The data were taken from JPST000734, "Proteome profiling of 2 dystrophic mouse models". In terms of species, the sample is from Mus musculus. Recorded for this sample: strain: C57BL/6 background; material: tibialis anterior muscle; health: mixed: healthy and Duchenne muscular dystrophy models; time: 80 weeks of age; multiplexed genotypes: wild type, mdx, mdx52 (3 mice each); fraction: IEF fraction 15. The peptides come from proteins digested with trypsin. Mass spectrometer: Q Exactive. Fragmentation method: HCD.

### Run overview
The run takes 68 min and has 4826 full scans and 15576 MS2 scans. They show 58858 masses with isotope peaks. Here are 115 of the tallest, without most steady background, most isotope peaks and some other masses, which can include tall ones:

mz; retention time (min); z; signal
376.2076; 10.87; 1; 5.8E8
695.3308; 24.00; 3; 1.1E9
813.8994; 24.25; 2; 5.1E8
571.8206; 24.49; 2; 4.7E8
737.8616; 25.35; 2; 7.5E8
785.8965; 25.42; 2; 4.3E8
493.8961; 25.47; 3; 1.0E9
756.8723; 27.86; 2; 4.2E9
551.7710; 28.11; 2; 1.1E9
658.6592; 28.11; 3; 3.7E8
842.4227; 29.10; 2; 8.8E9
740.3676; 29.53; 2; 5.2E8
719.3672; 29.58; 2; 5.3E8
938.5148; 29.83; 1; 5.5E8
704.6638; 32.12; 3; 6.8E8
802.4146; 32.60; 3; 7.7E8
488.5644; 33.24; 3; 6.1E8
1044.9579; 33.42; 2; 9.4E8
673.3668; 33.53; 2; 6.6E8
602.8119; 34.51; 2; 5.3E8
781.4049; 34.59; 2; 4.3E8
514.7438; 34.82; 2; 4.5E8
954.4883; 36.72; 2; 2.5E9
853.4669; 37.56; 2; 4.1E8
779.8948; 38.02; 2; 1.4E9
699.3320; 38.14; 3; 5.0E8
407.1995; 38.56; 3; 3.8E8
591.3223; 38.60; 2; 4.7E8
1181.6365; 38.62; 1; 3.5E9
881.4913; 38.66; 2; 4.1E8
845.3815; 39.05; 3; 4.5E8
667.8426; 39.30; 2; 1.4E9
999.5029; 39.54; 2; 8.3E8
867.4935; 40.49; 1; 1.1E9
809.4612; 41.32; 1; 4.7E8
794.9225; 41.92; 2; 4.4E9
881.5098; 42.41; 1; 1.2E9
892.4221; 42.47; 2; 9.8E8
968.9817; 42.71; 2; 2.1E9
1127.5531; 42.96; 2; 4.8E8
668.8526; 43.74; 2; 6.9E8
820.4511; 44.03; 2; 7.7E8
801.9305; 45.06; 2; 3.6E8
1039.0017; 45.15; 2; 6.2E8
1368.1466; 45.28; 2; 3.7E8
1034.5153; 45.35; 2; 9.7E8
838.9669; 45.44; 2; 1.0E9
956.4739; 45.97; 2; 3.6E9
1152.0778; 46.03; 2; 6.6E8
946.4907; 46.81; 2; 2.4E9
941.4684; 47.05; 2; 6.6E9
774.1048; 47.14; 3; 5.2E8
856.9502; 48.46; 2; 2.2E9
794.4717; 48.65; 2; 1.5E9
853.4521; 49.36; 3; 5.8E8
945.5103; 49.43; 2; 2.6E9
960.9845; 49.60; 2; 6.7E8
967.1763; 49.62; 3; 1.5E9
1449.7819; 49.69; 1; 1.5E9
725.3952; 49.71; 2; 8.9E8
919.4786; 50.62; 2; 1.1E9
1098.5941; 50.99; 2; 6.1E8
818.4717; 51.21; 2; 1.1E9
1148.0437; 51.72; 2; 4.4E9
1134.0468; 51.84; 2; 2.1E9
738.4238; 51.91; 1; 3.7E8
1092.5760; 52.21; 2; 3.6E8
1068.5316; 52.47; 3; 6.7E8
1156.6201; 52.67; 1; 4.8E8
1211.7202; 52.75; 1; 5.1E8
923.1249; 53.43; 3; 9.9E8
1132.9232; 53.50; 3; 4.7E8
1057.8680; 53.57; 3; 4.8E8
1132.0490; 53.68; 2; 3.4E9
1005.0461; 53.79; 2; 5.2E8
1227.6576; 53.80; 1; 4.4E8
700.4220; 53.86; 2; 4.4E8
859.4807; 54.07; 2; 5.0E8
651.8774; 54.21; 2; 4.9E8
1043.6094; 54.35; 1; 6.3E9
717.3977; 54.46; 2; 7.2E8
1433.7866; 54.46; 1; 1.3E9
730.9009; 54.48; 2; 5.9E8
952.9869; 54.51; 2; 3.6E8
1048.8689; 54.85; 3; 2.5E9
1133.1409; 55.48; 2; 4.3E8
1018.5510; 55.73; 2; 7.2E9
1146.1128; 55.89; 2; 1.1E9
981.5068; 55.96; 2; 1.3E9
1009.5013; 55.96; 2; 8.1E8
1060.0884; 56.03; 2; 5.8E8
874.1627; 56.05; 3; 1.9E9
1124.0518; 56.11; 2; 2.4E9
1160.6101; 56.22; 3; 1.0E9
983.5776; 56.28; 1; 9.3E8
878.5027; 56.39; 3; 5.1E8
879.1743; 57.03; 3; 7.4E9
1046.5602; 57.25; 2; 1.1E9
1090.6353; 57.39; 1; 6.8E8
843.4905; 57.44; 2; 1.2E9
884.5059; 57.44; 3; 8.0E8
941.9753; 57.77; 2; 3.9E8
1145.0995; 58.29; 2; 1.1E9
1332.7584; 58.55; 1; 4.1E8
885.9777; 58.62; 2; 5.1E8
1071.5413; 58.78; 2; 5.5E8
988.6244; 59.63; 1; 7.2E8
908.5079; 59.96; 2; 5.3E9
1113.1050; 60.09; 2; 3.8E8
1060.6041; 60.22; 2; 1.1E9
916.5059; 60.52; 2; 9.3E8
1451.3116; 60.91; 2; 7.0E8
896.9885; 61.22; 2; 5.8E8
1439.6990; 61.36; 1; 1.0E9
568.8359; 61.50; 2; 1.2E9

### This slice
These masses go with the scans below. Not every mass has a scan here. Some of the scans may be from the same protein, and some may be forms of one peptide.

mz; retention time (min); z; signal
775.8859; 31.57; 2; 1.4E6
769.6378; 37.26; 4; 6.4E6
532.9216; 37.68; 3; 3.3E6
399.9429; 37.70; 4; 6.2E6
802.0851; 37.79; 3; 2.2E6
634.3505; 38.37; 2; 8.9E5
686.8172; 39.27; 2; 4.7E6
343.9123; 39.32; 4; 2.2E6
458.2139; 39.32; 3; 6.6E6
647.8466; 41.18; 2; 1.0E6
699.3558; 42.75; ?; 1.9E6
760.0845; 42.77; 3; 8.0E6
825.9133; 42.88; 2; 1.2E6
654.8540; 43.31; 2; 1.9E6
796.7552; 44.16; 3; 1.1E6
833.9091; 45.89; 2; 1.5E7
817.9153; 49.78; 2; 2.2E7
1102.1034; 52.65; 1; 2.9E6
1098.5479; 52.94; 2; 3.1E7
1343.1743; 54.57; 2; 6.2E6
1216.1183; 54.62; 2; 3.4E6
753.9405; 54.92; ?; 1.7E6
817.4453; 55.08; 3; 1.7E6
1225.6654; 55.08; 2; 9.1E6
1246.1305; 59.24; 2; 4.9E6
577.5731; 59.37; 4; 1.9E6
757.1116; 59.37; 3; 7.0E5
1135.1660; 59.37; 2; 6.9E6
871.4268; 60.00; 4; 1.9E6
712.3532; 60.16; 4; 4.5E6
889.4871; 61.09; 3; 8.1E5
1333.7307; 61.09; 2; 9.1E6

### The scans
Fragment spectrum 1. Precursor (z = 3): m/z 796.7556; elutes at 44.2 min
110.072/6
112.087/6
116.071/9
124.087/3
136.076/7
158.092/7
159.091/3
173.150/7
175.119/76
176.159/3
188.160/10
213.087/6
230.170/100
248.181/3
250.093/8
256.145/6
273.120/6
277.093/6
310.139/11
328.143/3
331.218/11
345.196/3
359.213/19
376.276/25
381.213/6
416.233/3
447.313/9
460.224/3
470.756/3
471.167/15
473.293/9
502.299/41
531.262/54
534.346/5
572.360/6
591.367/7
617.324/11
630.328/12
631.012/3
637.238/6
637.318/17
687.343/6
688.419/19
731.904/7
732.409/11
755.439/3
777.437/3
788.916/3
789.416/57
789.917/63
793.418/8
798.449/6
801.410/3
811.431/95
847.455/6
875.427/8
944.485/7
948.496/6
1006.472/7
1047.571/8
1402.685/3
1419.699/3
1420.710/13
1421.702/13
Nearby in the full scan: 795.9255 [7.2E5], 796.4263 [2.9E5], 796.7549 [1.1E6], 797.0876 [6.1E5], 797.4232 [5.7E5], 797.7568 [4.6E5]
Fragment annotation:
175.119 → y1+ +R
502.299 → y4+ +VLD
617.324 → y5+ +D
811.431 → y7+ +PP
359.213 → b1+ +[+229.1629]-E
416.233 → b2+ +G
531.262 → b3+ +D
630.328 → b4+ +V
875.427 → b7+ +TSG
1006.472 → b8+ +M
731.904 → b10++ +VK[+229.1629]
789.416 → b11++ +D
158.092 → y1-NH3+
273.120 → y2-NH3+
793.418 → y7-H2O+
331.218 → a1+
213.087 → internal DP
310.139 → internal DPP
473.293 → internal K[+229.1629]D
572.360 → internal VK[+229.1629]D
637.318 → internal PPDVLD
112.087 → immonium R-NH3
230.170 → cleaved tag
732.409 → b10++ 13C
789.917 → b11++ 13C
Match: [+229.1629]-EGDVTSGMVK[+229.1629]DPPDVLDR
How sure: very strong, 99%
Alternative assignments: nothing close
Source protein: Zinc finger RNA-binding protein (Zfr, O88532)

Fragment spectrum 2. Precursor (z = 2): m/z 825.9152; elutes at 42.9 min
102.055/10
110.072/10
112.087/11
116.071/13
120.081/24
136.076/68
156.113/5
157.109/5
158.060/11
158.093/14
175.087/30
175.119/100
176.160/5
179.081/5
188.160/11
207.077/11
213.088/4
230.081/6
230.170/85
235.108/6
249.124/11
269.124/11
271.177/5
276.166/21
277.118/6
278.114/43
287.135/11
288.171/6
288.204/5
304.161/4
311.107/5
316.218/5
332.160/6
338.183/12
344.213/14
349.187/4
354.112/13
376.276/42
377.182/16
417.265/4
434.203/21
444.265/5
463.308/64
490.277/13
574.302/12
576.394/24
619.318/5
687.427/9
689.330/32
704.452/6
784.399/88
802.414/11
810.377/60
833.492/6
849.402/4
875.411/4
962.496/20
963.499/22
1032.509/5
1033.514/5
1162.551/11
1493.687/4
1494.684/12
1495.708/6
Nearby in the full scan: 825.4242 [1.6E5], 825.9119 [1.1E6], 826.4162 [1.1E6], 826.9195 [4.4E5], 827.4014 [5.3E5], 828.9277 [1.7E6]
Fragment annotation:
175.119 → y1+ +R
288.204 → y2+ +L
490.277 → y3+ +W[+15.9949]
619.318 → y4+ +E
849.402 → y6+ +TE
962.496 → y7+ +L
344.213 → b1+ +[+229.1629]-N
574.302 → b3+ +TE
689.330 → b4+ +D
802.414 → b5+ +L
1032.509 → b7+ +TE
157.109 → y1-H2O+
158.093 → y1-NH3+
271.177 → y2-NH3+
784.399 → b5-H2O+
316.218 → a1+
417.265 → a2+
102.055 → immonium E
112.087 → immonium R-NH3
230.170 → cleaved tag
963.499 → y7+ 13C
1033.514 → b7+ 13C
Match: [+229.1629]-NTEDLTEEW[+15.9949]LR
How sure: strong, 90%
Alternative assignments: nothing close
Source protein: Glia maturation factor beta (Gmfb, Q9CQI3)

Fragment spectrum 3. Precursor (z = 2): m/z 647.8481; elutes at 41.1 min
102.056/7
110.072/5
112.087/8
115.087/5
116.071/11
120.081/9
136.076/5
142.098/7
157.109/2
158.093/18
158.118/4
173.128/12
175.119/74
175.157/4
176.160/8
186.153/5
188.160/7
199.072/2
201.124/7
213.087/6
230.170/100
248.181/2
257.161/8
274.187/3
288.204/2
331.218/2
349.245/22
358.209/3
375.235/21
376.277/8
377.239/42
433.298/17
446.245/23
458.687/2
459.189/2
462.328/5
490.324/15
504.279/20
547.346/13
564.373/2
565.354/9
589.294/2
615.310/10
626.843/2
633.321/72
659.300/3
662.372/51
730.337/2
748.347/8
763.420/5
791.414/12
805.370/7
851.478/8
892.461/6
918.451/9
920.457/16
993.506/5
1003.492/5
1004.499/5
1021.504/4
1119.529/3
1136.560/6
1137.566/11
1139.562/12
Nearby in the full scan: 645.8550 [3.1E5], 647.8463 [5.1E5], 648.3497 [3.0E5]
Fragment annotation:
175.119 → y1+ +R
274.187 → y2+ +V
375.235 → y3+ +T
504.279 → y4+ +E
633.321 → y5+ +E
748.347 → y6+ +D
805.370 → y7+ +G
918.451 → y8+ +L
377.239 → b1+ +[+229.1629]-F
490.324 → b2+ +L
547.346 → b3+ +G
662.372 → b4+ +D
791.414 → b5+ +E
920.457 → b6+ +E
1021.504 → b7+ +T
157.109 → y1-H2O+
158.093 → y1-NH3+
257.161 → y2-NH3+
358.209 → y3-NH3+
615.310 → y5-H2O+
730.337 → y6-H2O+
1003.492 → b7-H2O+
349.245 → a1+
462.328 → a2+
763.420 → a5+
892.461 → a6+
993.506 → a7+
173.128 → internal TV-CO
201.124 → internal TV
102.056 → immonium E
112.087 → immonium R-NH3
120.081 → immonium F
230.170 → cleaved tag
1004.499 → b7-H2O+ 13C
Match: [+229.1629]-FLGDEETVR
How sure: very strong, 99%
Alternative assignments: nothing close
Source protein: Phosphoglycerate mutase 2 (Pgam2, O70250) (or a close relative)

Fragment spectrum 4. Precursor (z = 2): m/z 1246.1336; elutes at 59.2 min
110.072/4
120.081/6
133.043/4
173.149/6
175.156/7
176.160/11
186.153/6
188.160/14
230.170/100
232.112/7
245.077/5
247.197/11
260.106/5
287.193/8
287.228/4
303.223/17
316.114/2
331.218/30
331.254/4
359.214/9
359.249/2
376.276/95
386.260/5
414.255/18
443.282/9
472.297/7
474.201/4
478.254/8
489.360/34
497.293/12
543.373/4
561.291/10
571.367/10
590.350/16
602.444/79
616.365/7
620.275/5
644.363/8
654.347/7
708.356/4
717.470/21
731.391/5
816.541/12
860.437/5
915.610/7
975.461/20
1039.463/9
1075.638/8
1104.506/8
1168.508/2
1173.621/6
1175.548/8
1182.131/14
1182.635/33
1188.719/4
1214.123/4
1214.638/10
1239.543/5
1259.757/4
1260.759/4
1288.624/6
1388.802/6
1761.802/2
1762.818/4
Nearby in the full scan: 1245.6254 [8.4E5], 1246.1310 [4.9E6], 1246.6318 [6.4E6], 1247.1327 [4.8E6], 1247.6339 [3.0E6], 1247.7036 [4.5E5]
Fragment annotation:
376.276 → y1+ +K[+229.1629]
489.360 → y2+ +L
602.444 → y3+ +L
717.470 → y4+ +D
816.541 → y5+ +V
915.610 → y6+ +V
1075.638 → y7+ +C[+57.0215]
1188.719 → y8+ +L
1259.757 → y9+ +A
1388.802 → y10+ +E
331.218 → b1+ +[+229.1629]-T
478.254 → b2+ +M[+15.9949]
359.249 → y1-NH3+
414.255 → b2-CH4SO+
561.291 → b3-CH4SO+
708.356 → b4-CH4SO+
1039.463 → b7-CH4SO+
1168.508 → b8-CH4SO+
1239.543 → b9-CH4SO+
303.223 → a1+
232.112 → internal C[+57.0215]V-CO
245.077 → internal ED
260.106 → internal C[+57.0215]V
316.114 → internal DEA
474.201 → internal EALC[+57.0215]
120.081 → immonium F
133.043 → immonium C(cam)
230.170 → cleaved tag
1260.759 → y9+ 13C
Match: [+229.1629]-TM[+15.9949]M[+15.9949]FSEDEALC[+57.0215]VVDLLK[+229.1629]
How sure: very strong, 99%
Alternative assignments: nothing close
Source protein: Kinectin (Ktn1, Q61595)

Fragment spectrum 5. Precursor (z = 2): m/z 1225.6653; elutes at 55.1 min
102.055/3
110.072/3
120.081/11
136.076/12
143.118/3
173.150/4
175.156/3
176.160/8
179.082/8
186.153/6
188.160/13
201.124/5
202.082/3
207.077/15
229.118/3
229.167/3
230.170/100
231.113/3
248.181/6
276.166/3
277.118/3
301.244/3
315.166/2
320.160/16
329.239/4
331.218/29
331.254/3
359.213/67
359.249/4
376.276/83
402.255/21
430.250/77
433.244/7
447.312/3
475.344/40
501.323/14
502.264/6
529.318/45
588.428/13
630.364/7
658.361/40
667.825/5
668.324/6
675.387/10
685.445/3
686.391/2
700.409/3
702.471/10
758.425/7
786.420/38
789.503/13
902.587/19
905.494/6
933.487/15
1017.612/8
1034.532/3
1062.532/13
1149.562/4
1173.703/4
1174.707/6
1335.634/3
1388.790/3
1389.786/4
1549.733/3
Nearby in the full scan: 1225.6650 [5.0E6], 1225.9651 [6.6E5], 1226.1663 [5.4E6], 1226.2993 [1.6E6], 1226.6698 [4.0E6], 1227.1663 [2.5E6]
Fragment annotation:
376.276 → y1+ +K[+229.1629]
475.344 → y2+ +V
588.428 → y3+ +I
702.471 → y4+ +N
789.503 → y5+ +S
902.587 → y6+ +L
1017.612 → y7+ +D
1173.703 → y9+ +GV
1388.790 → y11+ +SQ
359.213 → b1+ +[+229.1629]-E
430.250 → b2+ +A
529.318 → b3+ +V
658.361 → b4+ +E
786.420 → b5+ +Q
933.487 → b6+ +F
1062.532 → b7+ +E
1149.562 → b8+ +S
359.249 → y1-NH3+
685.445 → y4-NH3+
686.391 → y11-NH3++
331.218 → a1+
402.255 → a2+
501.323 → a3+
630.364 → a4+
758.425 → a5+
905.494 → a6+
1034.532 → a7+
201.124 → internal LS
202.082 → internal SN
229.118 → internal VE
277.118 → internal FE
315.166 → internal LSN
102.055 → immonium E
120.081 → immonium F
230.170 → cleaved tag
1174.707 → y9+ 13C
1389.786 → y11+ 13C
Match: [+229.1629]-EAVEQFESQGVDLSNIVK[+229.1629]
How sure: very strong, 99%
Alternative assignments: nothing close
Source protein: Armadillo repeat-containing protein 6 (Armc6, Q8BNU0)

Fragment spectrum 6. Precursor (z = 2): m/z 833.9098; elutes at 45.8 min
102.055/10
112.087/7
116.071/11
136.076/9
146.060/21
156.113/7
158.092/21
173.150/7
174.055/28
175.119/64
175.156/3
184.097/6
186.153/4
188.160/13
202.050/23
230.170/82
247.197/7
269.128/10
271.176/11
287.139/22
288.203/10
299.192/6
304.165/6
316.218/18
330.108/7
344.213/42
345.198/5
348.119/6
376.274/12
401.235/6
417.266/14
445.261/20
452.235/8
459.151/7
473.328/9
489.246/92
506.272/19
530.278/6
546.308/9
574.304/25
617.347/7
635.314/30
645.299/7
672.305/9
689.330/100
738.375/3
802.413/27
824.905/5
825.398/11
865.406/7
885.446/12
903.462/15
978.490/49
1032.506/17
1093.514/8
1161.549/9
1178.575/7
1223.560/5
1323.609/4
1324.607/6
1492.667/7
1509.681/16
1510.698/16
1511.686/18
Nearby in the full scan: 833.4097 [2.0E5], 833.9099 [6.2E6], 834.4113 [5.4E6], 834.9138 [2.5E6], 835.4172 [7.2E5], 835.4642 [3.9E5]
Compared with scan 2, the neutral mass is about 15.99 Da heavier. Recurring here: that scan's b1+, b3+, b4+, b5+, b7+, y1+ and y2+. Shifted by that mass: that scan's y3+ to 506.272, y4+ to 635.314, y6+ to 865.406, y7+ to 978.490.
Fragment annotation:
175.119 → y1+ +R
288.203 → y2+ +L
506.272 → y3+ +W[+31.9898]
635.314 → y4+ +E
865.406 → y6+ +TE
978.490 → y7+ +L
1093.514 → y8+ +D
1323.609 → y10+ +TE
344.213 → b1+ +[+229.1629]-N
445.261 → b2+ +T
574.304 → b3+ +E
689.330 → b4+ +D
802.413 → b5+ +L
903.462 → b6+ +T
1032.506 → b7+ +E
1161.549 → b8+ +E
158.092 → y1-NH3+
271.176 → y2-NH3+
489.246 → y3-NH3+
672.305 → b4-NH3+
885.446 → b6-H2O+
316.218 → a1+
417.266 → a2+
546.308 → a3+
824.905 → p-H2O++
825.398 → p-NH3++
330.108 → internal EW[+31.9898]-H2O
348.119 → internal EW[+31.9898]
102.055 → immonium E
112.087 → immonium R-NH3
230.170 → cleaved tag
Match: [+229.1629]-NTEDLTEEW[+31.9898]LR
How sure: strong, 90%
Alternative assignments: nothing close
Source protein: Glia maturation factor beta (Gmfb, Q9CQI3)

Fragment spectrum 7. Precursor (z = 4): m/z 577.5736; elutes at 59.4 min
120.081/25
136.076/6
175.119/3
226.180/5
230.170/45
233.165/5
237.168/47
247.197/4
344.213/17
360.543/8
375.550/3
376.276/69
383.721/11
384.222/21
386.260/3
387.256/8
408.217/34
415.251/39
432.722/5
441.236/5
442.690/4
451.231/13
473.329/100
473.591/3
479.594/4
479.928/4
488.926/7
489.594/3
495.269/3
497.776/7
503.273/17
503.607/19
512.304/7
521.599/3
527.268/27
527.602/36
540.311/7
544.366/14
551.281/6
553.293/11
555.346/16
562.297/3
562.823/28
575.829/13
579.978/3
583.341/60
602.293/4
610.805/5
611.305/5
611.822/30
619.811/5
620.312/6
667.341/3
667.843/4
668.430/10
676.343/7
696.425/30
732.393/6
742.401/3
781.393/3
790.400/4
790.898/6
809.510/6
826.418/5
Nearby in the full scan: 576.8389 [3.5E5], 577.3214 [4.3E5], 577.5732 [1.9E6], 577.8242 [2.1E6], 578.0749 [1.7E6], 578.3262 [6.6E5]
Fragment annotation:
376.276 → y1+ +K[+229.1629]
473.329 → y2+ +P
237.168 → y2++
544.366 → y3+ +A
441.236 → y6++ +D[+37.9469]AI
497.776 → y7++ +L
562.297 → y8++ +E
619.811 → y9++ +D
344.213 → b1+ +[+229.1629]-N
415.251 → b2+ +A
512.304 → b3+ +P
583.341 → b4+ +A
696.425 → b5+ +I
809.510 → b6+ +I
432.722 → y6-NH3++
553.293 → y8-H2O++
610.805 → y9-H2O++
667.341 → y10-H2O++
667.843 → y10-NH3++
387.256 → a2+
555.346 → a4+
668.430 → a5+
120.081 → immonium F
230.170 → cleaved tag
611.305 → y9-H2O++ 13C
620.312 → y9++ 13C
Match: [+229.1629]-NAPAIIFIDELDAIAPK[+229.1629] + a calcium ion in place of two protons (+37.947 Da) (site open)
How sure: strong, 90%
Alternative assignments: nothing close
Source protein: Transitional endoplasmic reticulum ATPase (Vcp, Q01853)

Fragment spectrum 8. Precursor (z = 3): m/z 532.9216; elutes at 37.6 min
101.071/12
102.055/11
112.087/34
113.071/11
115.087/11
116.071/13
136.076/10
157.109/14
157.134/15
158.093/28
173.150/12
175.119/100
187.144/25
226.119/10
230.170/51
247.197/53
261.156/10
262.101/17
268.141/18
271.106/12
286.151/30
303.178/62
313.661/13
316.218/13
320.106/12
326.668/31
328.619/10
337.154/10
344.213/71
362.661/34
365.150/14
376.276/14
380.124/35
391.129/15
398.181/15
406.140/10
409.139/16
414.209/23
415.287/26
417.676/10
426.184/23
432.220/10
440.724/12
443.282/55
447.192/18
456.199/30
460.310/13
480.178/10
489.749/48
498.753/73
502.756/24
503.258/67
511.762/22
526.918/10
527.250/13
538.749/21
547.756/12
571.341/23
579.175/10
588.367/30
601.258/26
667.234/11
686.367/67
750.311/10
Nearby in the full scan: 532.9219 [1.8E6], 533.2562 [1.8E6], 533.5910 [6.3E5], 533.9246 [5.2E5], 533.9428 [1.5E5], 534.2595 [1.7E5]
Fragment annotation:
175.119 → y1+ +R
303.178 → y2+ +Q
432.220 → y3+ +E
503.258 → y4+ +A
328.619 → y5++ +D[+37.9469]
456.199 → y8++ +AIA
344.213 → b1+ +[+229.1629]-N
443.282 → b2+ +V
571.341 → b3+ +Q
686.367 → b4+ +D
157.109 → y1-H2O+
158.093 → y1-NH3+
286.151 → y2-NH3+
414.209 → y3-H2O+
320.106 → y5-NH3++
447.192 → y8-H2O++
316.218 → a1+
415.287 → a2+
526.918 → p-H2O+++
527.250 → p-NH3+++
409.139 → internal AIAD[+37.9469]
101.071 → immonium Q
102.055 → immonium E
112.087 → immonium R-NH3
230.170 → cleaved tag
Match: [+229.1629]-NVQDAIADAEQR plus a calcium ion in place of two protons (+37.947 Da), site not determined
How sure: strong, 90%
Alternative assignments: nothing close
Source protein: Keratin, type II cytoskeletal 2 epidermal (KRT2, P35908, Homo sapiens) (or a close relative), a common contaminant

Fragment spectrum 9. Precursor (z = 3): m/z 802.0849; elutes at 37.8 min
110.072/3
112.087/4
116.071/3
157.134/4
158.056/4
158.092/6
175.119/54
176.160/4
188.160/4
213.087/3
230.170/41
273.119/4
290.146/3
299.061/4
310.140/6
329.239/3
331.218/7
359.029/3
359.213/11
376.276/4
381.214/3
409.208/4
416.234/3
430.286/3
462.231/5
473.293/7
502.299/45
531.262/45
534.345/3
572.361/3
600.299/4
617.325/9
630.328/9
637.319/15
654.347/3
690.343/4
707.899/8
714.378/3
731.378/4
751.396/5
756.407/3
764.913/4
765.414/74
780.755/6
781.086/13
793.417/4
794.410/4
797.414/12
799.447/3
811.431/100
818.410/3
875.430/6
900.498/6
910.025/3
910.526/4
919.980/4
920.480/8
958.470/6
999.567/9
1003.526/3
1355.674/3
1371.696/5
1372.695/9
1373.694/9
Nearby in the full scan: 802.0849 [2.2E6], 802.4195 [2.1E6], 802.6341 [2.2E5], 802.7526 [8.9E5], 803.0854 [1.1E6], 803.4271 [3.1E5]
Compared with scan 1, the neutral mass is about 15.99 Da heavier. The peaks in common include scan 1's b2+, b3+, b4+, b7+, y1+, y4+, y5+ and y7+. Shifted by that mass, divided by the ion's charge: scan 1's b11++ to 797.414.
Fragment annotation:
175.119 → y1+ +R
290.146 → y2+ +D
502.299 → y4+ +VL
617.325 → y5+ +D
714.378 → y6+ +P
811.431 → y7+ +P
765.414 → y11++
359.213 → b1+ +[+229.1629]-E
416.234 → b2+ +G
531.262 → b3+ +D
630.328 → b4+ +V
731.378 → b5+ +T
818.410 → b6+ +S
875.430 → b7+ +G
797.414 → b11++
158.092 → y1-NH3+
273.119 → y2-NH3+
600.299 → y5-NH3+
793.417 → y7-H2O+
794.410 → y7-NH3+
756.407 → y11-H2O++
958.470 → b8-CH4SO+
331.218 → a1+
780.755 → p-CH4SO+++
213.087 → internal DP
310.140 → internal DPP
409.208 → internal PPDV
473.293 → internal K[+229.1629]D
572.361 → internal VK[+229.1629]D
637.319 → internal PPDVLD
112.087 → immonium R-NH3
230.170 → cleaved tag
781.086 → p-CH4SO+++ 13C
Match: [+229.1629]-EGDVTSGM[+15.9949]VK[+229.1629]DPPDVLDR
How sure: very strong, 99%
Alternative assignments: nothing close
Source protein: Zinc finger RNA-binding protein (Zfr, O88532)

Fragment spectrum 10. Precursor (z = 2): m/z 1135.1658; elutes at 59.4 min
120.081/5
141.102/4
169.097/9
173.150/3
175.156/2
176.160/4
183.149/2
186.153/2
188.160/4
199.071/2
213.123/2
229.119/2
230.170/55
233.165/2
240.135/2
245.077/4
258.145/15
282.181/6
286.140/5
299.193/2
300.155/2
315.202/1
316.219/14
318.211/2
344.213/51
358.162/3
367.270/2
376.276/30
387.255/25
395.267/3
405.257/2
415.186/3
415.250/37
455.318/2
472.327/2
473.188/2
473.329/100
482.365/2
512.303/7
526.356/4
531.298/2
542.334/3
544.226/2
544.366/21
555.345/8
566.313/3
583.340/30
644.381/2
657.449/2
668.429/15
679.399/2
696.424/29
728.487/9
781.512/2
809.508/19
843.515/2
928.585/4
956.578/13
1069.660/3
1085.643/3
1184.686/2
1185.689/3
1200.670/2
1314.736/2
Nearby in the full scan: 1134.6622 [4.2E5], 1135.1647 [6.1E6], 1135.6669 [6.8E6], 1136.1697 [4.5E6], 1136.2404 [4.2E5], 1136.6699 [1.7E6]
Against scan 7, the neutral mass is about 37.95 Da lighter. Shared peaks include scan 7's b2+, b3+, b4+, b5+, b6+, y1+, y2+ and y3+.
Fragment annotation:
376.276 → y1+ +K[+229.1629]
473.329 → y2+ +P
544.366 → y3+ +A
657.449 → y4+ +I
728.487 → y5+ +A
843.515 → y6+ +D
1085.643 → y8+ +EL
1200.670 → y9+ +D
344.213 → b1+ +[+229.1629]-N
415.250 → b2+ +A
512.303 → b3+ +P
583.340 → b4+ +A
696.424 → b5+ +I
809.508 → b6+ +I
956.578 → b7+ +F
1069.660 → b8+ +I
1184.686 → b9+ +D
455.318 → y2-H2O+
526.356 → y3-H2O+
566.313 → b4-NH3+
679.399 → b5-NH3+
316.219 → a1+
387.255 → a2+
555.345 → a4+
668.429 → a5+
781.512 → a6+
928.585 → a7+
141.102 → internal AP-CO
169.097 → internal AP
229.119 → internal ID
240.135 → internal APA
245.077 → internal DE
282.181 → internal PAI
300.155 → internal LDA
358.162 → internal IDE
395.267 → internal PAII
473.188 → internal DELD
542.334 → internal PAIIF
120.081 → immonium F
230.170 → cleaved tag
1185.689 → b9+ 13C
Match: [+229.1629]-NAPAIIFIDELDAIAPK[+229.1629]
How sure: very strong, 99%
Alternative assignments: nothing close
Source protein: Transitional endoplasmic reticulum ATPase (Vcp, Q01853)

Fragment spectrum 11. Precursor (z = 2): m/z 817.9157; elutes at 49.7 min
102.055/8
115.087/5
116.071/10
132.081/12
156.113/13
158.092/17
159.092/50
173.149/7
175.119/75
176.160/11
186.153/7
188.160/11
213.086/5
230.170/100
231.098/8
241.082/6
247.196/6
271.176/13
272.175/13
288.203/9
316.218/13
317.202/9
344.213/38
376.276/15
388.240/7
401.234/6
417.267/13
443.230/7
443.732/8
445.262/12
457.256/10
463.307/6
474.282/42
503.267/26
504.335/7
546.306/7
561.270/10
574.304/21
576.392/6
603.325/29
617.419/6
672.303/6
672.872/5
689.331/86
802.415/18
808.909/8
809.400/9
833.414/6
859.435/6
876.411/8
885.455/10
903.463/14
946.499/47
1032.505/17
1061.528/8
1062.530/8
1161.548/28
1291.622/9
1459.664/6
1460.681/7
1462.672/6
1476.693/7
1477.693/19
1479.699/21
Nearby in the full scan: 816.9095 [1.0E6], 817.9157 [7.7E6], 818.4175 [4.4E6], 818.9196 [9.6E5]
Relative to scan 2, this peptide measures about 16.00 Da lighter. Recurring here: scan 2's b1+, b3+, b4+, b5+, b7+, y1+ and y2+. Moved by the same mass: that scan's y3+ to 474.282, y4+ to 603.325, y6+ to 833.414, y7+ to 946.499.
Fragment annotation:
175.119 → y1+ +R
288.203 → y2+ +L
474.282 → y3+ +W
603.325 → y4+ +E
833.414 → y6+ +TE
946.499 → y7+ +L
1061.528 → y8+ +D
1291.622 → y10+ +TE
344.213 → b1+ +[+229.1629]-N
445.262 → b2+ +T
574.304 → b3+ +E
689.331 → b4+ +D
802.415 → b5+ +L
903.463 → b6+ +T
1032.505 → b7+ +E
1161.548 → b8+ +E
158.092 → y1-NH3+
271.176 → y2-NH3+
457.256 → y3-NH3+
672.303 → b4-NH3+
885.455 → b6-H2O+
316.218 → a1+
417.267 → a2+
546.306 → a3+
808.909 → p-H2O++
809.400 → p-NH3++
213.086 → internal TE-H2O
231.098 → internal TE
102.055 → immonium E
159.092 → immonium W
230.170 → cleaved tag
1062.530 → y8+ 13C
Match: [+229.1629]-NTEDLTEEWLR
How sure: very strong, 99%
Alternative assignments: nothing close
Source protein: Glia maturation factor beta (Gmfb, Q9CQI3)

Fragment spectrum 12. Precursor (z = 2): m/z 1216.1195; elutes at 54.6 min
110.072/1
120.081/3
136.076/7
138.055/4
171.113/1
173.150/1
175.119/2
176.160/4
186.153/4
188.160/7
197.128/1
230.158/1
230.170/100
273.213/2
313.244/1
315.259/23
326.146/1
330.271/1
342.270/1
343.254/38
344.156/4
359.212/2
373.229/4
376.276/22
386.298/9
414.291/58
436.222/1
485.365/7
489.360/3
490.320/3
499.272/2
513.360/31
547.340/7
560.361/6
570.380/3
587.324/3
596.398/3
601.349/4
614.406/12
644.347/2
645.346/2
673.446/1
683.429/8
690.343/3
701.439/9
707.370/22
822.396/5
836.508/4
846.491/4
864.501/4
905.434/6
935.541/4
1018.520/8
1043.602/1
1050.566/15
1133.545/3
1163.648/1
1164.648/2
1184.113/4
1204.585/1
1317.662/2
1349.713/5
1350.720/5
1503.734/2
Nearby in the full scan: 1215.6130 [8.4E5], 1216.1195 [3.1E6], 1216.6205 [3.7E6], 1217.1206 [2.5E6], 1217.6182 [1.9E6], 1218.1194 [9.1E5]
Fragment annotation:
376.276 → y1+ +K[+229.1629]
490.320 → y2+ +N
547.340 → y3+ +G
707.370 → y4+ +C[+57.0215]
822.396 → y5+ +D
343.254 → b1+ +[+229.1629]-L
414.291 → b2+ +A
513.360 → b3+ +V
614.406 → b4+ +T
701.439 → b5+ +S
864.501 → b6+ +Y
935.541 → b7+ +A
1050.566 → b8+ +D
1163.648 → b9+ +I
1349.713 → b11+ +AD
690.343 → y4-NH3+
905.434 → y6-CH4SO+
1018.520 → y7-CH4SO+
1133.545 → y8-CH4SO+
1204.585 → y9-CH4SO+
1317.662 → y10-CH4SO+
1503.734 → y12-CH4SO+
596.398 → b4-H2O+
683.429 → b5-H2O+
846.491 → b6-H2O+
315.259 → a1+
386.298 → a2+
485.365 → a3+
673.446 → a5+
836.508 → a6+
1184.113 → p-CH4SO++
171.113 → internal AV
136.076 → immonium Y
230.170 → cleaved tag
1164.648 → b9+ 13C
1350.720 → b11+ 13C
Match: [+229.1629]-LAVTSYADIADLM[+15.9949]DC[+57.0215]GNK[+229.1629]
How sure: very strong, 99%
Alternative assignments: nothing close
Source protein: Kinesin-like protein KIF1C (Kif1c, O35071)

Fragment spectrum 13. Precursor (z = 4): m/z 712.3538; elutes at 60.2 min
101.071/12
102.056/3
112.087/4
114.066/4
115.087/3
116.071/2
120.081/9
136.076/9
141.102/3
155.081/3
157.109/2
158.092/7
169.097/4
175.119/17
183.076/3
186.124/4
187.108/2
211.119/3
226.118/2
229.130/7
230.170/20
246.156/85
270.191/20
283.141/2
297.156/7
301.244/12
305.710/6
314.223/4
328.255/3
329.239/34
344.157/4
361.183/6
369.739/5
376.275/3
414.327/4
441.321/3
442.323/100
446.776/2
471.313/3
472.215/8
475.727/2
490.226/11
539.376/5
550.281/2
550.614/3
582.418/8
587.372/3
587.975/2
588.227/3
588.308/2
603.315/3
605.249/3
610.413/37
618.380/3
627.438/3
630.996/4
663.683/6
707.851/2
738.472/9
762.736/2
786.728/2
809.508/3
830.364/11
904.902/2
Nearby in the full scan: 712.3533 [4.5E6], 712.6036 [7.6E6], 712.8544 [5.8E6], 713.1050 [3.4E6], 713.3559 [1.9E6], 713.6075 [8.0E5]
Fragment annotation: none
Match: unassigned

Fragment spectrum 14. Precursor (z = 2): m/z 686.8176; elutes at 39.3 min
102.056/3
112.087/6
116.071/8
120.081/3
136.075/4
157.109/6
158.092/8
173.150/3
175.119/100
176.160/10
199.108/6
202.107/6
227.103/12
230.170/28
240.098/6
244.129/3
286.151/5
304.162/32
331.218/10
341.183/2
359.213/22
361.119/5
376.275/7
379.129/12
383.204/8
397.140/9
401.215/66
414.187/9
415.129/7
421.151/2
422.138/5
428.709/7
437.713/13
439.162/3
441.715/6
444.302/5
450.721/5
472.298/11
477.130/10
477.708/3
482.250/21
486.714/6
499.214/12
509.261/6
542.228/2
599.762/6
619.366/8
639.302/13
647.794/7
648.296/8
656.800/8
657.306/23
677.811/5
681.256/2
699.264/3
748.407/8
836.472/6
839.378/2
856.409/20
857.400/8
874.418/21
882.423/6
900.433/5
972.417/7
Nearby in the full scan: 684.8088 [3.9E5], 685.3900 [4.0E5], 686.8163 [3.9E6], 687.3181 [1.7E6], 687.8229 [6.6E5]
Fragment annotation:
175.119 → y1+ +R
304.162 → y2+ +E
401.215 → y3+ +P
359.213 → b1+ +[+229.1629]-E
472.298 → b2+ +L
619.366 → b3+ +F
748.407 → b4+ +E
972.417 → b6+ +AD[+37.9469]
157.109 → y1-H2O+
158.092 → y1-NH3+
286.151 → y2-H2O+
383.204 → y3-H2O+
331.218 → a1+
444.302 → a2+
677.811 → p-H2O++
199.108 → internal PE-CO
227.103 → internal PE
102.056 → immonium E
112.087 → immonium R-NH3
120.081 → immonium F
230.170 → cleaved tag
Match: [+229.1629]-ELFEADPER with a calcium ion in place of two protons (+37.947 Da) (unlocalised)
How sure: strong, 90%
Alternative assignments: nothing close
Source protein: Glucose-6-phosphate isomerase (Gpi, P06745)

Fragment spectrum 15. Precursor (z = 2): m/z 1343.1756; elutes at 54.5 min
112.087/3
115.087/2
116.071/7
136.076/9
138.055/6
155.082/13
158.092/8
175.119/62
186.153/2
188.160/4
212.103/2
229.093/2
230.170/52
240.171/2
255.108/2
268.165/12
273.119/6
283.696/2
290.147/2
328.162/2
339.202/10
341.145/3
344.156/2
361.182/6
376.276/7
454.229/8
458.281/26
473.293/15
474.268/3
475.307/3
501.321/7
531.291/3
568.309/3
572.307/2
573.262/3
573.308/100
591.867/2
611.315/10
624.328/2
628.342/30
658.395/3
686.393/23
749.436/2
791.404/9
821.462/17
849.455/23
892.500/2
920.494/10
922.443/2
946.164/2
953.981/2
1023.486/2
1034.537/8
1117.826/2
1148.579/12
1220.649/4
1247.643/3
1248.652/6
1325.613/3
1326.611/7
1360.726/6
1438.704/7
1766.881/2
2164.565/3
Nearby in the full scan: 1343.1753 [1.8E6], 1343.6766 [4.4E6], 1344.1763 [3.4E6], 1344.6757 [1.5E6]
Fragment annotation:
175.119 → y1+ +R
290.147 → y2+ +D
361.182 → y3+ +A
474.268 → y4+ +I
531.291 → y5+ +G
628.342 → y6+ +P
791.404 → y7+ +Y
922.443 → y8+ +M
1023.486 → y9+ +T
1325.613 → y13+
1438.704 → y14+ +L
458.281 → b1+ +[+229.1629]-K[+100.0160]
573.308 → b2+ +D
686.393 → b3+ +L
849.455 → b4+ +Y
920.494 → b5+ +A
1034.537 → b6+ +N
1148.579 → b7+ +N
1247.643 → b8+ +V
1360.726 → b9+ +L
158.092 → y1-NH3+
273.119 → y2-NH3+
344.156 → y3-NH3+
611.315 → y6-NH3+
658.395 → a3+
821.462 → a4+
892.500 → a5+
155.082 → internal PG
229.093 → internal NN
268.165 → internal PGI
328.162 → internal NNV
339.202 → internal PGIA
454.229 → internal PGIAD
112.087 → immonium R-NH3
136.076 → immonium Y
230.170 → cleaved tag
Match: [+229.1629]-K[+100.0160]DLYANNVLSGGTTMYPGIADR
How sure: strong, 90%
Alternative assignments: nothing close
Source protein: Actin, aortic smooth muscle (Acta2, P62737) (or a close relative)

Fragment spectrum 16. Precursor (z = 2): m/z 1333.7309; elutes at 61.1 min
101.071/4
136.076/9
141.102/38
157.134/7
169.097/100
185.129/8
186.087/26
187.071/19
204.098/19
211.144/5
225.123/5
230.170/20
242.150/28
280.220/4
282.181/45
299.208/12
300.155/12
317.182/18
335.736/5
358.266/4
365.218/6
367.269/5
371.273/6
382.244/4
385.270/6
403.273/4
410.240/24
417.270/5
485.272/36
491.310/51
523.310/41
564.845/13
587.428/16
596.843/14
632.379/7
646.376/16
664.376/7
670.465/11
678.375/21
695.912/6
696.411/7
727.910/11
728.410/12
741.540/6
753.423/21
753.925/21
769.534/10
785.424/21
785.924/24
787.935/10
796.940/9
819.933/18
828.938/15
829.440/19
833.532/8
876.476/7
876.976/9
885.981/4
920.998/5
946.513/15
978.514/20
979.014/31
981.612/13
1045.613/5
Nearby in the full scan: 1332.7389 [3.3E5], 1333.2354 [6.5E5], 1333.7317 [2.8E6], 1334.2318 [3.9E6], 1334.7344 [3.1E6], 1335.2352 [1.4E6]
Fragment annotation:
204.098 → y2+ +QG
317.182 → y3+ +L
485.272 → y5+ +PA
587.428 → b1+ +[+229.1629]-K[+229.1629]
833.532 → b3+ +M[+15.9949]V
1045.613 → b5+ +PD
828.938 → b10++
920.998 → b12++ +IA
978.514 → b13++ +D
186.087 → y2-H2O+
187.071 → y2-NH3+
300.155 → y3-NH3+
670.465 → b2-CH4SO+
769.534 → b3-CH4SO+
981.612 → b5-CH4SO+
819.933 → b10-H2O++
876.476 → b11-H2O++
876.976 → b11-NH3++
282.181 → internal LPA
410.240 → internal PALQ
101.071 → immonium Q
136.076 → immonium Y
230.170 → cleaved tag
829.440 → b10++ 13C
979.014 → b13++ 13C
Match: [+229.1629]-K[+229.1629]M[+15.9949]VPDFYVDSIADLLPALQG
How sure: strong, 90%
Alternative assignments: nothing close
Source protein: Glycerol-3-phosphate phosphatase (Pgp, Q8CHP8)

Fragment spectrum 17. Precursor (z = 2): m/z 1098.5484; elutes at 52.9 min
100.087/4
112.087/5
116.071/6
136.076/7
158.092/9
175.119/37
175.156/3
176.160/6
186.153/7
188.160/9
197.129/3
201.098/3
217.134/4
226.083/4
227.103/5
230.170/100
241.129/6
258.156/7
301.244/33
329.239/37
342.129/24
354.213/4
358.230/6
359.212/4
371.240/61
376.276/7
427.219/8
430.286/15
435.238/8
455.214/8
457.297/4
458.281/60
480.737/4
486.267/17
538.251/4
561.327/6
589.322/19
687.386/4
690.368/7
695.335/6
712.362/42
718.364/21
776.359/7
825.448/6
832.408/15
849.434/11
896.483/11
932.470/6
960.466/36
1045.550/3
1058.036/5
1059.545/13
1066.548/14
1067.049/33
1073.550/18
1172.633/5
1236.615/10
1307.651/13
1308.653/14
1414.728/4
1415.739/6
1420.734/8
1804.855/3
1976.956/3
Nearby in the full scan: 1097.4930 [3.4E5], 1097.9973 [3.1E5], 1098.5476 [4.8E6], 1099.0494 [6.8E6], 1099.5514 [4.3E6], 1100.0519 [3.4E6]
Fragment annotation:
175.119 → y1+ +R
435.238 → y3+ +IM[+15.9949]
776.359 → y6+ +PED
329.239 → b1+ +[+229.1629]-V
458.281 → b2+ +E
589.322 → b3+ +M
718.364 → b4+ +E
832.408 → b5+ +N
960.466 → b6+ +Q
1073.550 → b7+ +I
1236.615 → b8+ +Y
1307.651 → b9+ +A
1420.734 → b10+ +I
158.092 → y1-NH3+
258.156 → y2-CH4SO+
371.240 → y3-CH4SO+
486.267 → y4-CH4SO+
712.362 → y6-CH4SO+
825.448 → y7-CH4SO+
896.483 → y8-CH4SO+
1059.545 → y9-CH4SO+
1172.633 → y10-CH4SO+
1414.728 → y12-CH4SO+
301.244 → a1+
430.286 → a2+
561.327 → a3+
690.368 → a4+
932.470 → a6+
1045.550 → a7+
1066.548 → p-CH4SO++
227.103 → internal PE
342.129 → internal PED
455.214 → internal IPED
112.087 → immonium R-NH3
136.076 → immonium Y
230.170 → cleaved tag
1067.049 → p-CH4SO++ 13C
1308.653 → b9+ 13C
1415.739 → y12-CH4SO+ 13C
Match: [+229.1629]-VEMENQIYAIPEDIM[+15.9949]R
How sure: very strong, 99%
Alternative assignments: nothing close
Source protein: Hexokinase-2 (Hk2, O08528)

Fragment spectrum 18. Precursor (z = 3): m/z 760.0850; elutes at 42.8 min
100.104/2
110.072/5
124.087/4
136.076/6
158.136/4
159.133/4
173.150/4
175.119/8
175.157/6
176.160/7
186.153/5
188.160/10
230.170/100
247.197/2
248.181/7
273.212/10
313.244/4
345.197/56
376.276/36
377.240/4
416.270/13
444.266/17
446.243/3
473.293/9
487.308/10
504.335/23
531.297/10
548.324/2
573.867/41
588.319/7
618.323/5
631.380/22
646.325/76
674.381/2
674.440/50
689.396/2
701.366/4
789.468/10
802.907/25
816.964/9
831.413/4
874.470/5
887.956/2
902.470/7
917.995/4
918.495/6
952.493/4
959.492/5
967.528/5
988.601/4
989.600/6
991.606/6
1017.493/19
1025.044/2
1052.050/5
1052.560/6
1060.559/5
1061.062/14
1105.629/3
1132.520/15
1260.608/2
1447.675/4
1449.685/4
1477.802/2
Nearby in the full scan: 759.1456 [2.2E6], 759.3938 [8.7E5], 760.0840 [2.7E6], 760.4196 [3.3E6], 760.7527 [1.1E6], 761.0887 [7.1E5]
Fragment annotation:
376.276 → y1+ +K[+229.1629]
504.335 → y2+ +Q
674.440 → y4+ +GI
789.468 → y5+ +D
573.867 → y6++ +K[+229.1629]
631.380 → y7++ +D
816.964 → y10++ +IE[+14.0157]D
874.470 → y11++ +D
917.995 → y12++ +S
967.528 → y13++ +V
345.197 → b1+ +[+229.1629]-D
444.266 → b2+ +V
531.297 → b3+ +S
646.325 → b4+ +D
902.470 → b6+ +IE[+14.0157]
1017.493 → b7+ +D
1132.520 → b8+ +D
802.907 → b10++ +K[+229.1629]D
831.413 → b11++ +G
887.956 → b12++ +I
487.308 → y2-NH3+
416.270 → a2+
473.293 → internal DK[+229.1629]
588.319 → internal DDK[+229.1629]
230.170 → cleaved tag
918.495 → y12++ 13C
Match: [+229.1629]-DVSDIE[+14.0157]DDK[+229.1629]DGIQK[+229.1629]
How sure: strong, 85%
Alternative assignments: something unlisted (very weak, 15%)
Source protein: Hexokinase-2 (Hk2, O08528)

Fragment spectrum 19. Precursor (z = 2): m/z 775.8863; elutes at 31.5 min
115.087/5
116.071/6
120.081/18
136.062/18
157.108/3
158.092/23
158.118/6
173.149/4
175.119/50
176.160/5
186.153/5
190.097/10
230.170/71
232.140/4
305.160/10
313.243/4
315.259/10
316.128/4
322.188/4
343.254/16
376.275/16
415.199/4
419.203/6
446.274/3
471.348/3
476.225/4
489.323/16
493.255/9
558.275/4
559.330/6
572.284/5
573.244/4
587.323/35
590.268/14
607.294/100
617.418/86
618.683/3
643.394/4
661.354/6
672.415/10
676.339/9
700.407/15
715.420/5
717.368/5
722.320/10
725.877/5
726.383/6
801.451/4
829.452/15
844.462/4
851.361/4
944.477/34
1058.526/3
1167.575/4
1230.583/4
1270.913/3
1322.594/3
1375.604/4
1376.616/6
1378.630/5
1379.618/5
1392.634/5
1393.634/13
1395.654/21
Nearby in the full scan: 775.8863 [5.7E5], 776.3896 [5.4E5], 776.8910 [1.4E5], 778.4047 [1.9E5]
Fragment annotation:
175.119 → y1+ +R
322.188 → y2+ +F
493.255 → y4+ +GN
607.294 → y5+ +N
722.320 → y6+ +D
851.361 → y7+ +E
587.323 → b2+ +[+229.1629]-EK[+100.0160]
700.407 → b3+ +I
829.452 → b4+ +E
944.477 → b5+ +D
1058.526 → b6+ +N
558.275 → b7++ +G
157.108 → y1-H2O+
158.092 → y1-NH3+
305.160 → y2-NH3+
419.203 → y3-NH3+
476.225 → y4-NH3+
590.268 → y5-NH3+
559.330 → a2+
672.415 → a3+
801.451 → a4+
120.081 → immonium F
230.170 → cleaved tag
Match: [+229.1629]-EK[+100.0160]IEDNGNFR
How sure: strong, 90%
Alternative assignments: nothing close
Source protein: Major urinary protein 11 (Mup11, P04938) (or a close relative)

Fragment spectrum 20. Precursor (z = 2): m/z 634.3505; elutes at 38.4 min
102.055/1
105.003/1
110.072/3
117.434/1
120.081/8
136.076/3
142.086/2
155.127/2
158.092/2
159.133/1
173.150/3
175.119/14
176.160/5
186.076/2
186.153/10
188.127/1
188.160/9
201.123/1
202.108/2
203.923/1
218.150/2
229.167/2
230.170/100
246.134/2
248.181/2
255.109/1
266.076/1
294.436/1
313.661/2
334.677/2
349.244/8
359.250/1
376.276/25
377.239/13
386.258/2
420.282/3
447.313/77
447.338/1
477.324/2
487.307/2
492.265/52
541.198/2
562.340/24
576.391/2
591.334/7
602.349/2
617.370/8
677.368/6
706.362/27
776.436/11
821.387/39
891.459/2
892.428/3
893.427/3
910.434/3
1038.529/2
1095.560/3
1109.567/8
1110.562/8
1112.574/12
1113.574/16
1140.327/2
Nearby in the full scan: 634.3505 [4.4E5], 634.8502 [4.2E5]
Fragment annotation:
376.276 → y1+ +K[+229.1629]
447.313 → y2+ +A
562.340 → y3+ +D
677.368 → y4+ +D
776.436 → y5+ +V
891.459 → y6+ +D
377.239 → b1+ +[+229.1629]-F
492.265 → b2+ +D
591.334 → b3+ +V
706.362 → b4+ +D
821.387 → b5+ +D
892.428 → b6+ +A
359.250 → y1-NH3+
349.244 → a1+
120.081 → immonium F
230.170 → cleaved tag
893.427 → b6+ 13C
Match: [+229.1629]-FDVDDAK[+229.1629]
How sure: very strong, 99%
Alternative assignments: nothing close
Source protein: Aspartyl/asparaginyl beta-hydroxylase (Asph, Q8BSY0)

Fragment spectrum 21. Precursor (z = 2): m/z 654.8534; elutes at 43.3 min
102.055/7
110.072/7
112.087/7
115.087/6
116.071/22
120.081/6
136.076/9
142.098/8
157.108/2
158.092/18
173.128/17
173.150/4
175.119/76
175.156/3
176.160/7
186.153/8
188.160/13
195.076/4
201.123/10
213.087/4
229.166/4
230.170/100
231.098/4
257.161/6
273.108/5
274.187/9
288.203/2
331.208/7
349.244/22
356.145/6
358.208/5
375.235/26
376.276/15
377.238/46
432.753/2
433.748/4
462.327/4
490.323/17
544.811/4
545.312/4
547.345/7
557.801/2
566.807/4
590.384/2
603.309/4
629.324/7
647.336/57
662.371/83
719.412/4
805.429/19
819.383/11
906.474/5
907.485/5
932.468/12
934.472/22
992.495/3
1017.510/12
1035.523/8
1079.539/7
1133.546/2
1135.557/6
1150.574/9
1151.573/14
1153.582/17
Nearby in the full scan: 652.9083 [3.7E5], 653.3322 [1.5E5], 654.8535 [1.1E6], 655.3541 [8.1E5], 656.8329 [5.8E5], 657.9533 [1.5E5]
Against scan 3, the neutral mass is about 14.01 Da heavier. Shared peaks include scan 3's b1+, b2+, b3+, b4+, y1+, y2+ and y3+. Moved by the same mass: that scan's b5+ to 805.429, b6+ to 934.472, b7+ to 1035.523, y5+ to 647.336, y7+ to 819.383.
Fragment annotation:
175.119 → y1+ +R
274.187 → y2+ +V
375.235 → y3+ +T
647.336 → y5+ +E[+14.0157]E
819.383 → y7+ +GD
932.468 → y8+ +L
377.238 → b1+ +[+229.1629]-F
490.323 → b2+ +L
547.345 → b3+ +G
662.371 → b4+ +D
805.429 → b5+ +E[+14.0157]
934.472 → b6+ +E
1035.523 → b7+ +T
157.108 → y1-H2O+
158.092 → y1-NH3+
257.161 → y2-NH3+
358.208 → y3-NH3+
629.324 → y5-H2O+
1017.510 → b7-H2O+
349.244 → a1+
462.327 → a2+
906.474 → a6+
173.128 → internal TV-CO
201.123 → internal TV
213.087 → internal ET-H2O
231.098 → internal ET
273.108 → internal E[+14.0157]E
102.055 → immonium E
112.087 → immonium R-NH3
120.081 → immonium F
230.170 → cleaved tag
907.485 → a6+ 13C
Match: [+229.1629]-FLGDE[+14.0157]ETVR
How sure: strong, 90%
Alternative assignments: nothing close
Source protein: Phosphoglycerate mutase 2 (Pgam2, O70250) (or a close relative)

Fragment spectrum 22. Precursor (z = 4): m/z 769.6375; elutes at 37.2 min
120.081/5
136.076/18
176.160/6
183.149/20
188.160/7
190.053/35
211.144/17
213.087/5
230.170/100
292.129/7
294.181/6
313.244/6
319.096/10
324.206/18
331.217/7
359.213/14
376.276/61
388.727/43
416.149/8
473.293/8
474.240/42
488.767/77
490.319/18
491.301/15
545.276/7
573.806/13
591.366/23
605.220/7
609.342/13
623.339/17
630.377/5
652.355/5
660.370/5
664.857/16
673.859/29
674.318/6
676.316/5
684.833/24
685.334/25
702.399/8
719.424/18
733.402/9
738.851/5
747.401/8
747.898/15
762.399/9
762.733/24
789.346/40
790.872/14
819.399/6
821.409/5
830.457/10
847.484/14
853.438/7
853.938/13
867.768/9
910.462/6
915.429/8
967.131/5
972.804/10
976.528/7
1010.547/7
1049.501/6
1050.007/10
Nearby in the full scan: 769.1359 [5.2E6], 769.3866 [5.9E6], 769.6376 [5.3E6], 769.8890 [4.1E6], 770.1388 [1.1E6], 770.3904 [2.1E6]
Fragment annotation:
376.276 → y1+ +K[+229.1629]
491.301 → y2+ +D
324.206 → y3++ +R
388.727 → y4++ +E
976.528 → y6+ +AE
488.767 → y6++
684.833 → y9++ +NYD
790.872 → y11++ +PD
762.399 → y15+++
359.213 → b1+ +[+229.1629]-E
474.240 → b2+ +D
545.276 → b3+ +A
674.318 → b4+ +E
789.346 → b5+ +D
573.806 → b6++ +K[+229.1629]
623.339 → b7++ +V
673.859 → b8++ +T
747.401 → b9++ +F
853.438 → b11++ +PD
910.462 → b12++ +N
1049.501 → b14++ +YD
473.293 → y2-H2O+
630.377 → y3-NH3+
676.316 → y9-NH3++
664.857 → b8-H2O++
331.217 → a1+
213.087 → internal PD
605.220 → internal PDNYD
120.081 → immonium F
136.076 → immonium Y
230.170 → cleaved tag
685.334 → y9++ 13C
747.898 → b9++ 13C
762.733 → y15+++ 13C
853.938 → b11++ 13C
1050.007 → b14++ 13C
Match: [+229.1629]-EDAEDK[+229.1629]VTFPDNYDAEERDK[+229.1629] with an M+2 precursor
How sure: very strong, 98%
Alternative assignments: nothing close
Source protein: Inactive ADP-ribosyltransferase ARH2 (Adprhl1, Q8BGK2)

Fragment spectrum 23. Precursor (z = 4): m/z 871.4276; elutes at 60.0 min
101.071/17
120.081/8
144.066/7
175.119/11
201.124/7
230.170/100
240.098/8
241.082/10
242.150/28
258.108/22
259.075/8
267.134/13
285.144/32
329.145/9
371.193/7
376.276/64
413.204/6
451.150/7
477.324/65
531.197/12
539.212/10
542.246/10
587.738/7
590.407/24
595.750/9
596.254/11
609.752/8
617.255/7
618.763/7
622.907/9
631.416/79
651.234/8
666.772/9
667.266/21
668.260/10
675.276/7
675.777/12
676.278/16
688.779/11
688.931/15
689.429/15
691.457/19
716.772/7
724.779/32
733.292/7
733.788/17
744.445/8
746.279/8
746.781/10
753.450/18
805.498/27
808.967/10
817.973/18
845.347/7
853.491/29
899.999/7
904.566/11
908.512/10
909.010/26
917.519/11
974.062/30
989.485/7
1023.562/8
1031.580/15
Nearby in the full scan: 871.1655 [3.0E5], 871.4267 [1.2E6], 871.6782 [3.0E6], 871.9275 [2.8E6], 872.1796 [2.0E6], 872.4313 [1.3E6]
Fragment annotation: none
Match: no confident match

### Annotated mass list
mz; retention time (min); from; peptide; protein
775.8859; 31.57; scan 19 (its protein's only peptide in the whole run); [+229.1629]-EK[+100.0160]IEDNGNFR; Mup11 (or a close relative) (rests on one peptide)
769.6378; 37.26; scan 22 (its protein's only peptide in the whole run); [+229.1629]-EDAEDK[+229.1629]VTFPDNYDAEERDK[+229.1629] with an M+2 precursor; Adprhl1 (rests on one peptide)
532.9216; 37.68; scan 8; [+229.1629]-NVQDAIADAEQR + a calcium ion in place of two protons (+37.947 Da) (site open); KRT2 of Homo sapiens (or a close relative), a contaminant
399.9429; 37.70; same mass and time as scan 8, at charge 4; [+229.1629]-NVQDAIADAEQR with a calcium ion in place of two protons (+37.947 Da); the site is not settled; KRT2 of Homo sapiens (or a close relative), a contaminant
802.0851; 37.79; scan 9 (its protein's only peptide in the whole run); [+229.1629]-EGDVTSGM[+15.9949]VK[+229.1629]DPPDVLDR; Zfr (rests on one peptide)
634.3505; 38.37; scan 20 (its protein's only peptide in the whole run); [+229.1629]-FDVDDAK[+229.1629]; Asph (rests on one peptide)
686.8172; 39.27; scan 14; [+229.1629]-ELFEADPER with a calcium ion in place of two protons (+37.947 Da) (unlocalised); Gpi
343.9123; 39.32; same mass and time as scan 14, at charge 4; [+229.1629]-ELFEADPER with a calcium ion in place of two protons (+37.947 Da) (unlocalised); Gpi
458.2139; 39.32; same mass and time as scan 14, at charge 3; [+229.1629]-ELFEADPER, carrying a calcium ion in place of two protons (+37.947 Da) at an undetermined site; Gpi
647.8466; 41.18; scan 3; [+229.1629]-FLGDEETVR; Pgam2 (or a close relative)
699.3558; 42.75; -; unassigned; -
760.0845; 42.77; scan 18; [+229.1629]-DVSDIE[+14.0157]DDK[+229.1629]DGIQK[+229.1629]; Hk2
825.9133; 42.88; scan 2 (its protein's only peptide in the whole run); [+229.1629]-NTEDLTEEW[+15.9949]LR; Gmfb (rests on one peptide)
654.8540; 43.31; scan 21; [+229.1629]-FLGDE[+14.0157]ETVR; Pgam2 (or a close relative)
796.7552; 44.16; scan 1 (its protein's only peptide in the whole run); [+229.1629]-EGDVTSGMVK[+229.1629]DPPDVLDR; Zfr (rests on one peptide)
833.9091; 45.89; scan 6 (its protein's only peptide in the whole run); [+229.1629]-NTEDLTEEW[+31.9898]LR; Gmfb (rests on one peptide)
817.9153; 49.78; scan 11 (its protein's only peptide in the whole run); [+229.1629]-NTEDLTEEWLR; Gmfb (rests on one peptide)
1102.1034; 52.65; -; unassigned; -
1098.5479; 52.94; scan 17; [+229.1629]-VEMENQIYAIPEDIM[+15.9949]R; Hk2
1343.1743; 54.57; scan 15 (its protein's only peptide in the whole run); [+229.1629]-K[+100.0160]DLYANNVLSGGTTMYPGIADR; Acta2 (or a close relative) (rests on one peptide)
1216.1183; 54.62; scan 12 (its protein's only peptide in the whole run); [+229.1629]-LAVTSYADIADLM[+15.9949]DC[+57.0215]GNK[+229.1629]; Kif1c (rests on one peptide)
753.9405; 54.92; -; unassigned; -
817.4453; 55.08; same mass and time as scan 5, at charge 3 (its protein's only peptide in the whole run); [+229.1629]-EAVEQFESQGVDLSNIVK[+229.1629]; Armc6 (rests on one peptide)
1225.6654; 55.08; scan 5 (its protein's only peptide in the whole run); [+229.1629]-EAVEQFESQGVDLSNIVK[+229.1629]; Armc6 (rests on one peptide)
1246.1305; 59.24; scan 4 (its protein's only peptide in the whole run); [+229.1629]-TM[+15.9949]M[+15.9949]FSEDEALC[+57.0215]VVDLLK[+229.1629]; Ktn1 (rests on one peptide)
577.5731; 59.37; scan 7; [+229.1629]-NAPAIIFIDELDAIAPK[+229.1629] with a calcium ion in place of two protons (+37.947 Da); the site is not settled; Vcp
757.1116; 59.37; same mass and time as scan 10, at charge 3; [+229.1629]-NAPAIIFIDELDAIAPK[+229.1629]; Vcp
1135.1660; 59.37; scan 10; [+229.1629]-NAPAIIFIDELDAIAPK[+229.1629]; Vcp
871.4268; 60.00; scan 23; unassigned; -
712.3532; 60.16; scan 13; unassigned; -
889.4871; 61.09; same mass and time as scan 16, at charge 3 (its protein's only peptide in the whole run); [+229.1629]-K[+229.1629]M[+15.9949]VPDFYVDSIADLLPALQG; Pgp (rests on one peptide)
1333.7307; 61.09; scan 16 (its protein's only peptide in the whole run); [+229.1629]-K[+229.1629]M[+15.9949]VPDFYVDSIADLLPALQG; Pgp (rests on one peptide)

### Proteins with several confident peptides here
- Scans 17 and 18: 2 peptides of Hexokinase-2 (Hk2, O08528). These scans cover residues 105-120 and 338-351 of its 917 residues.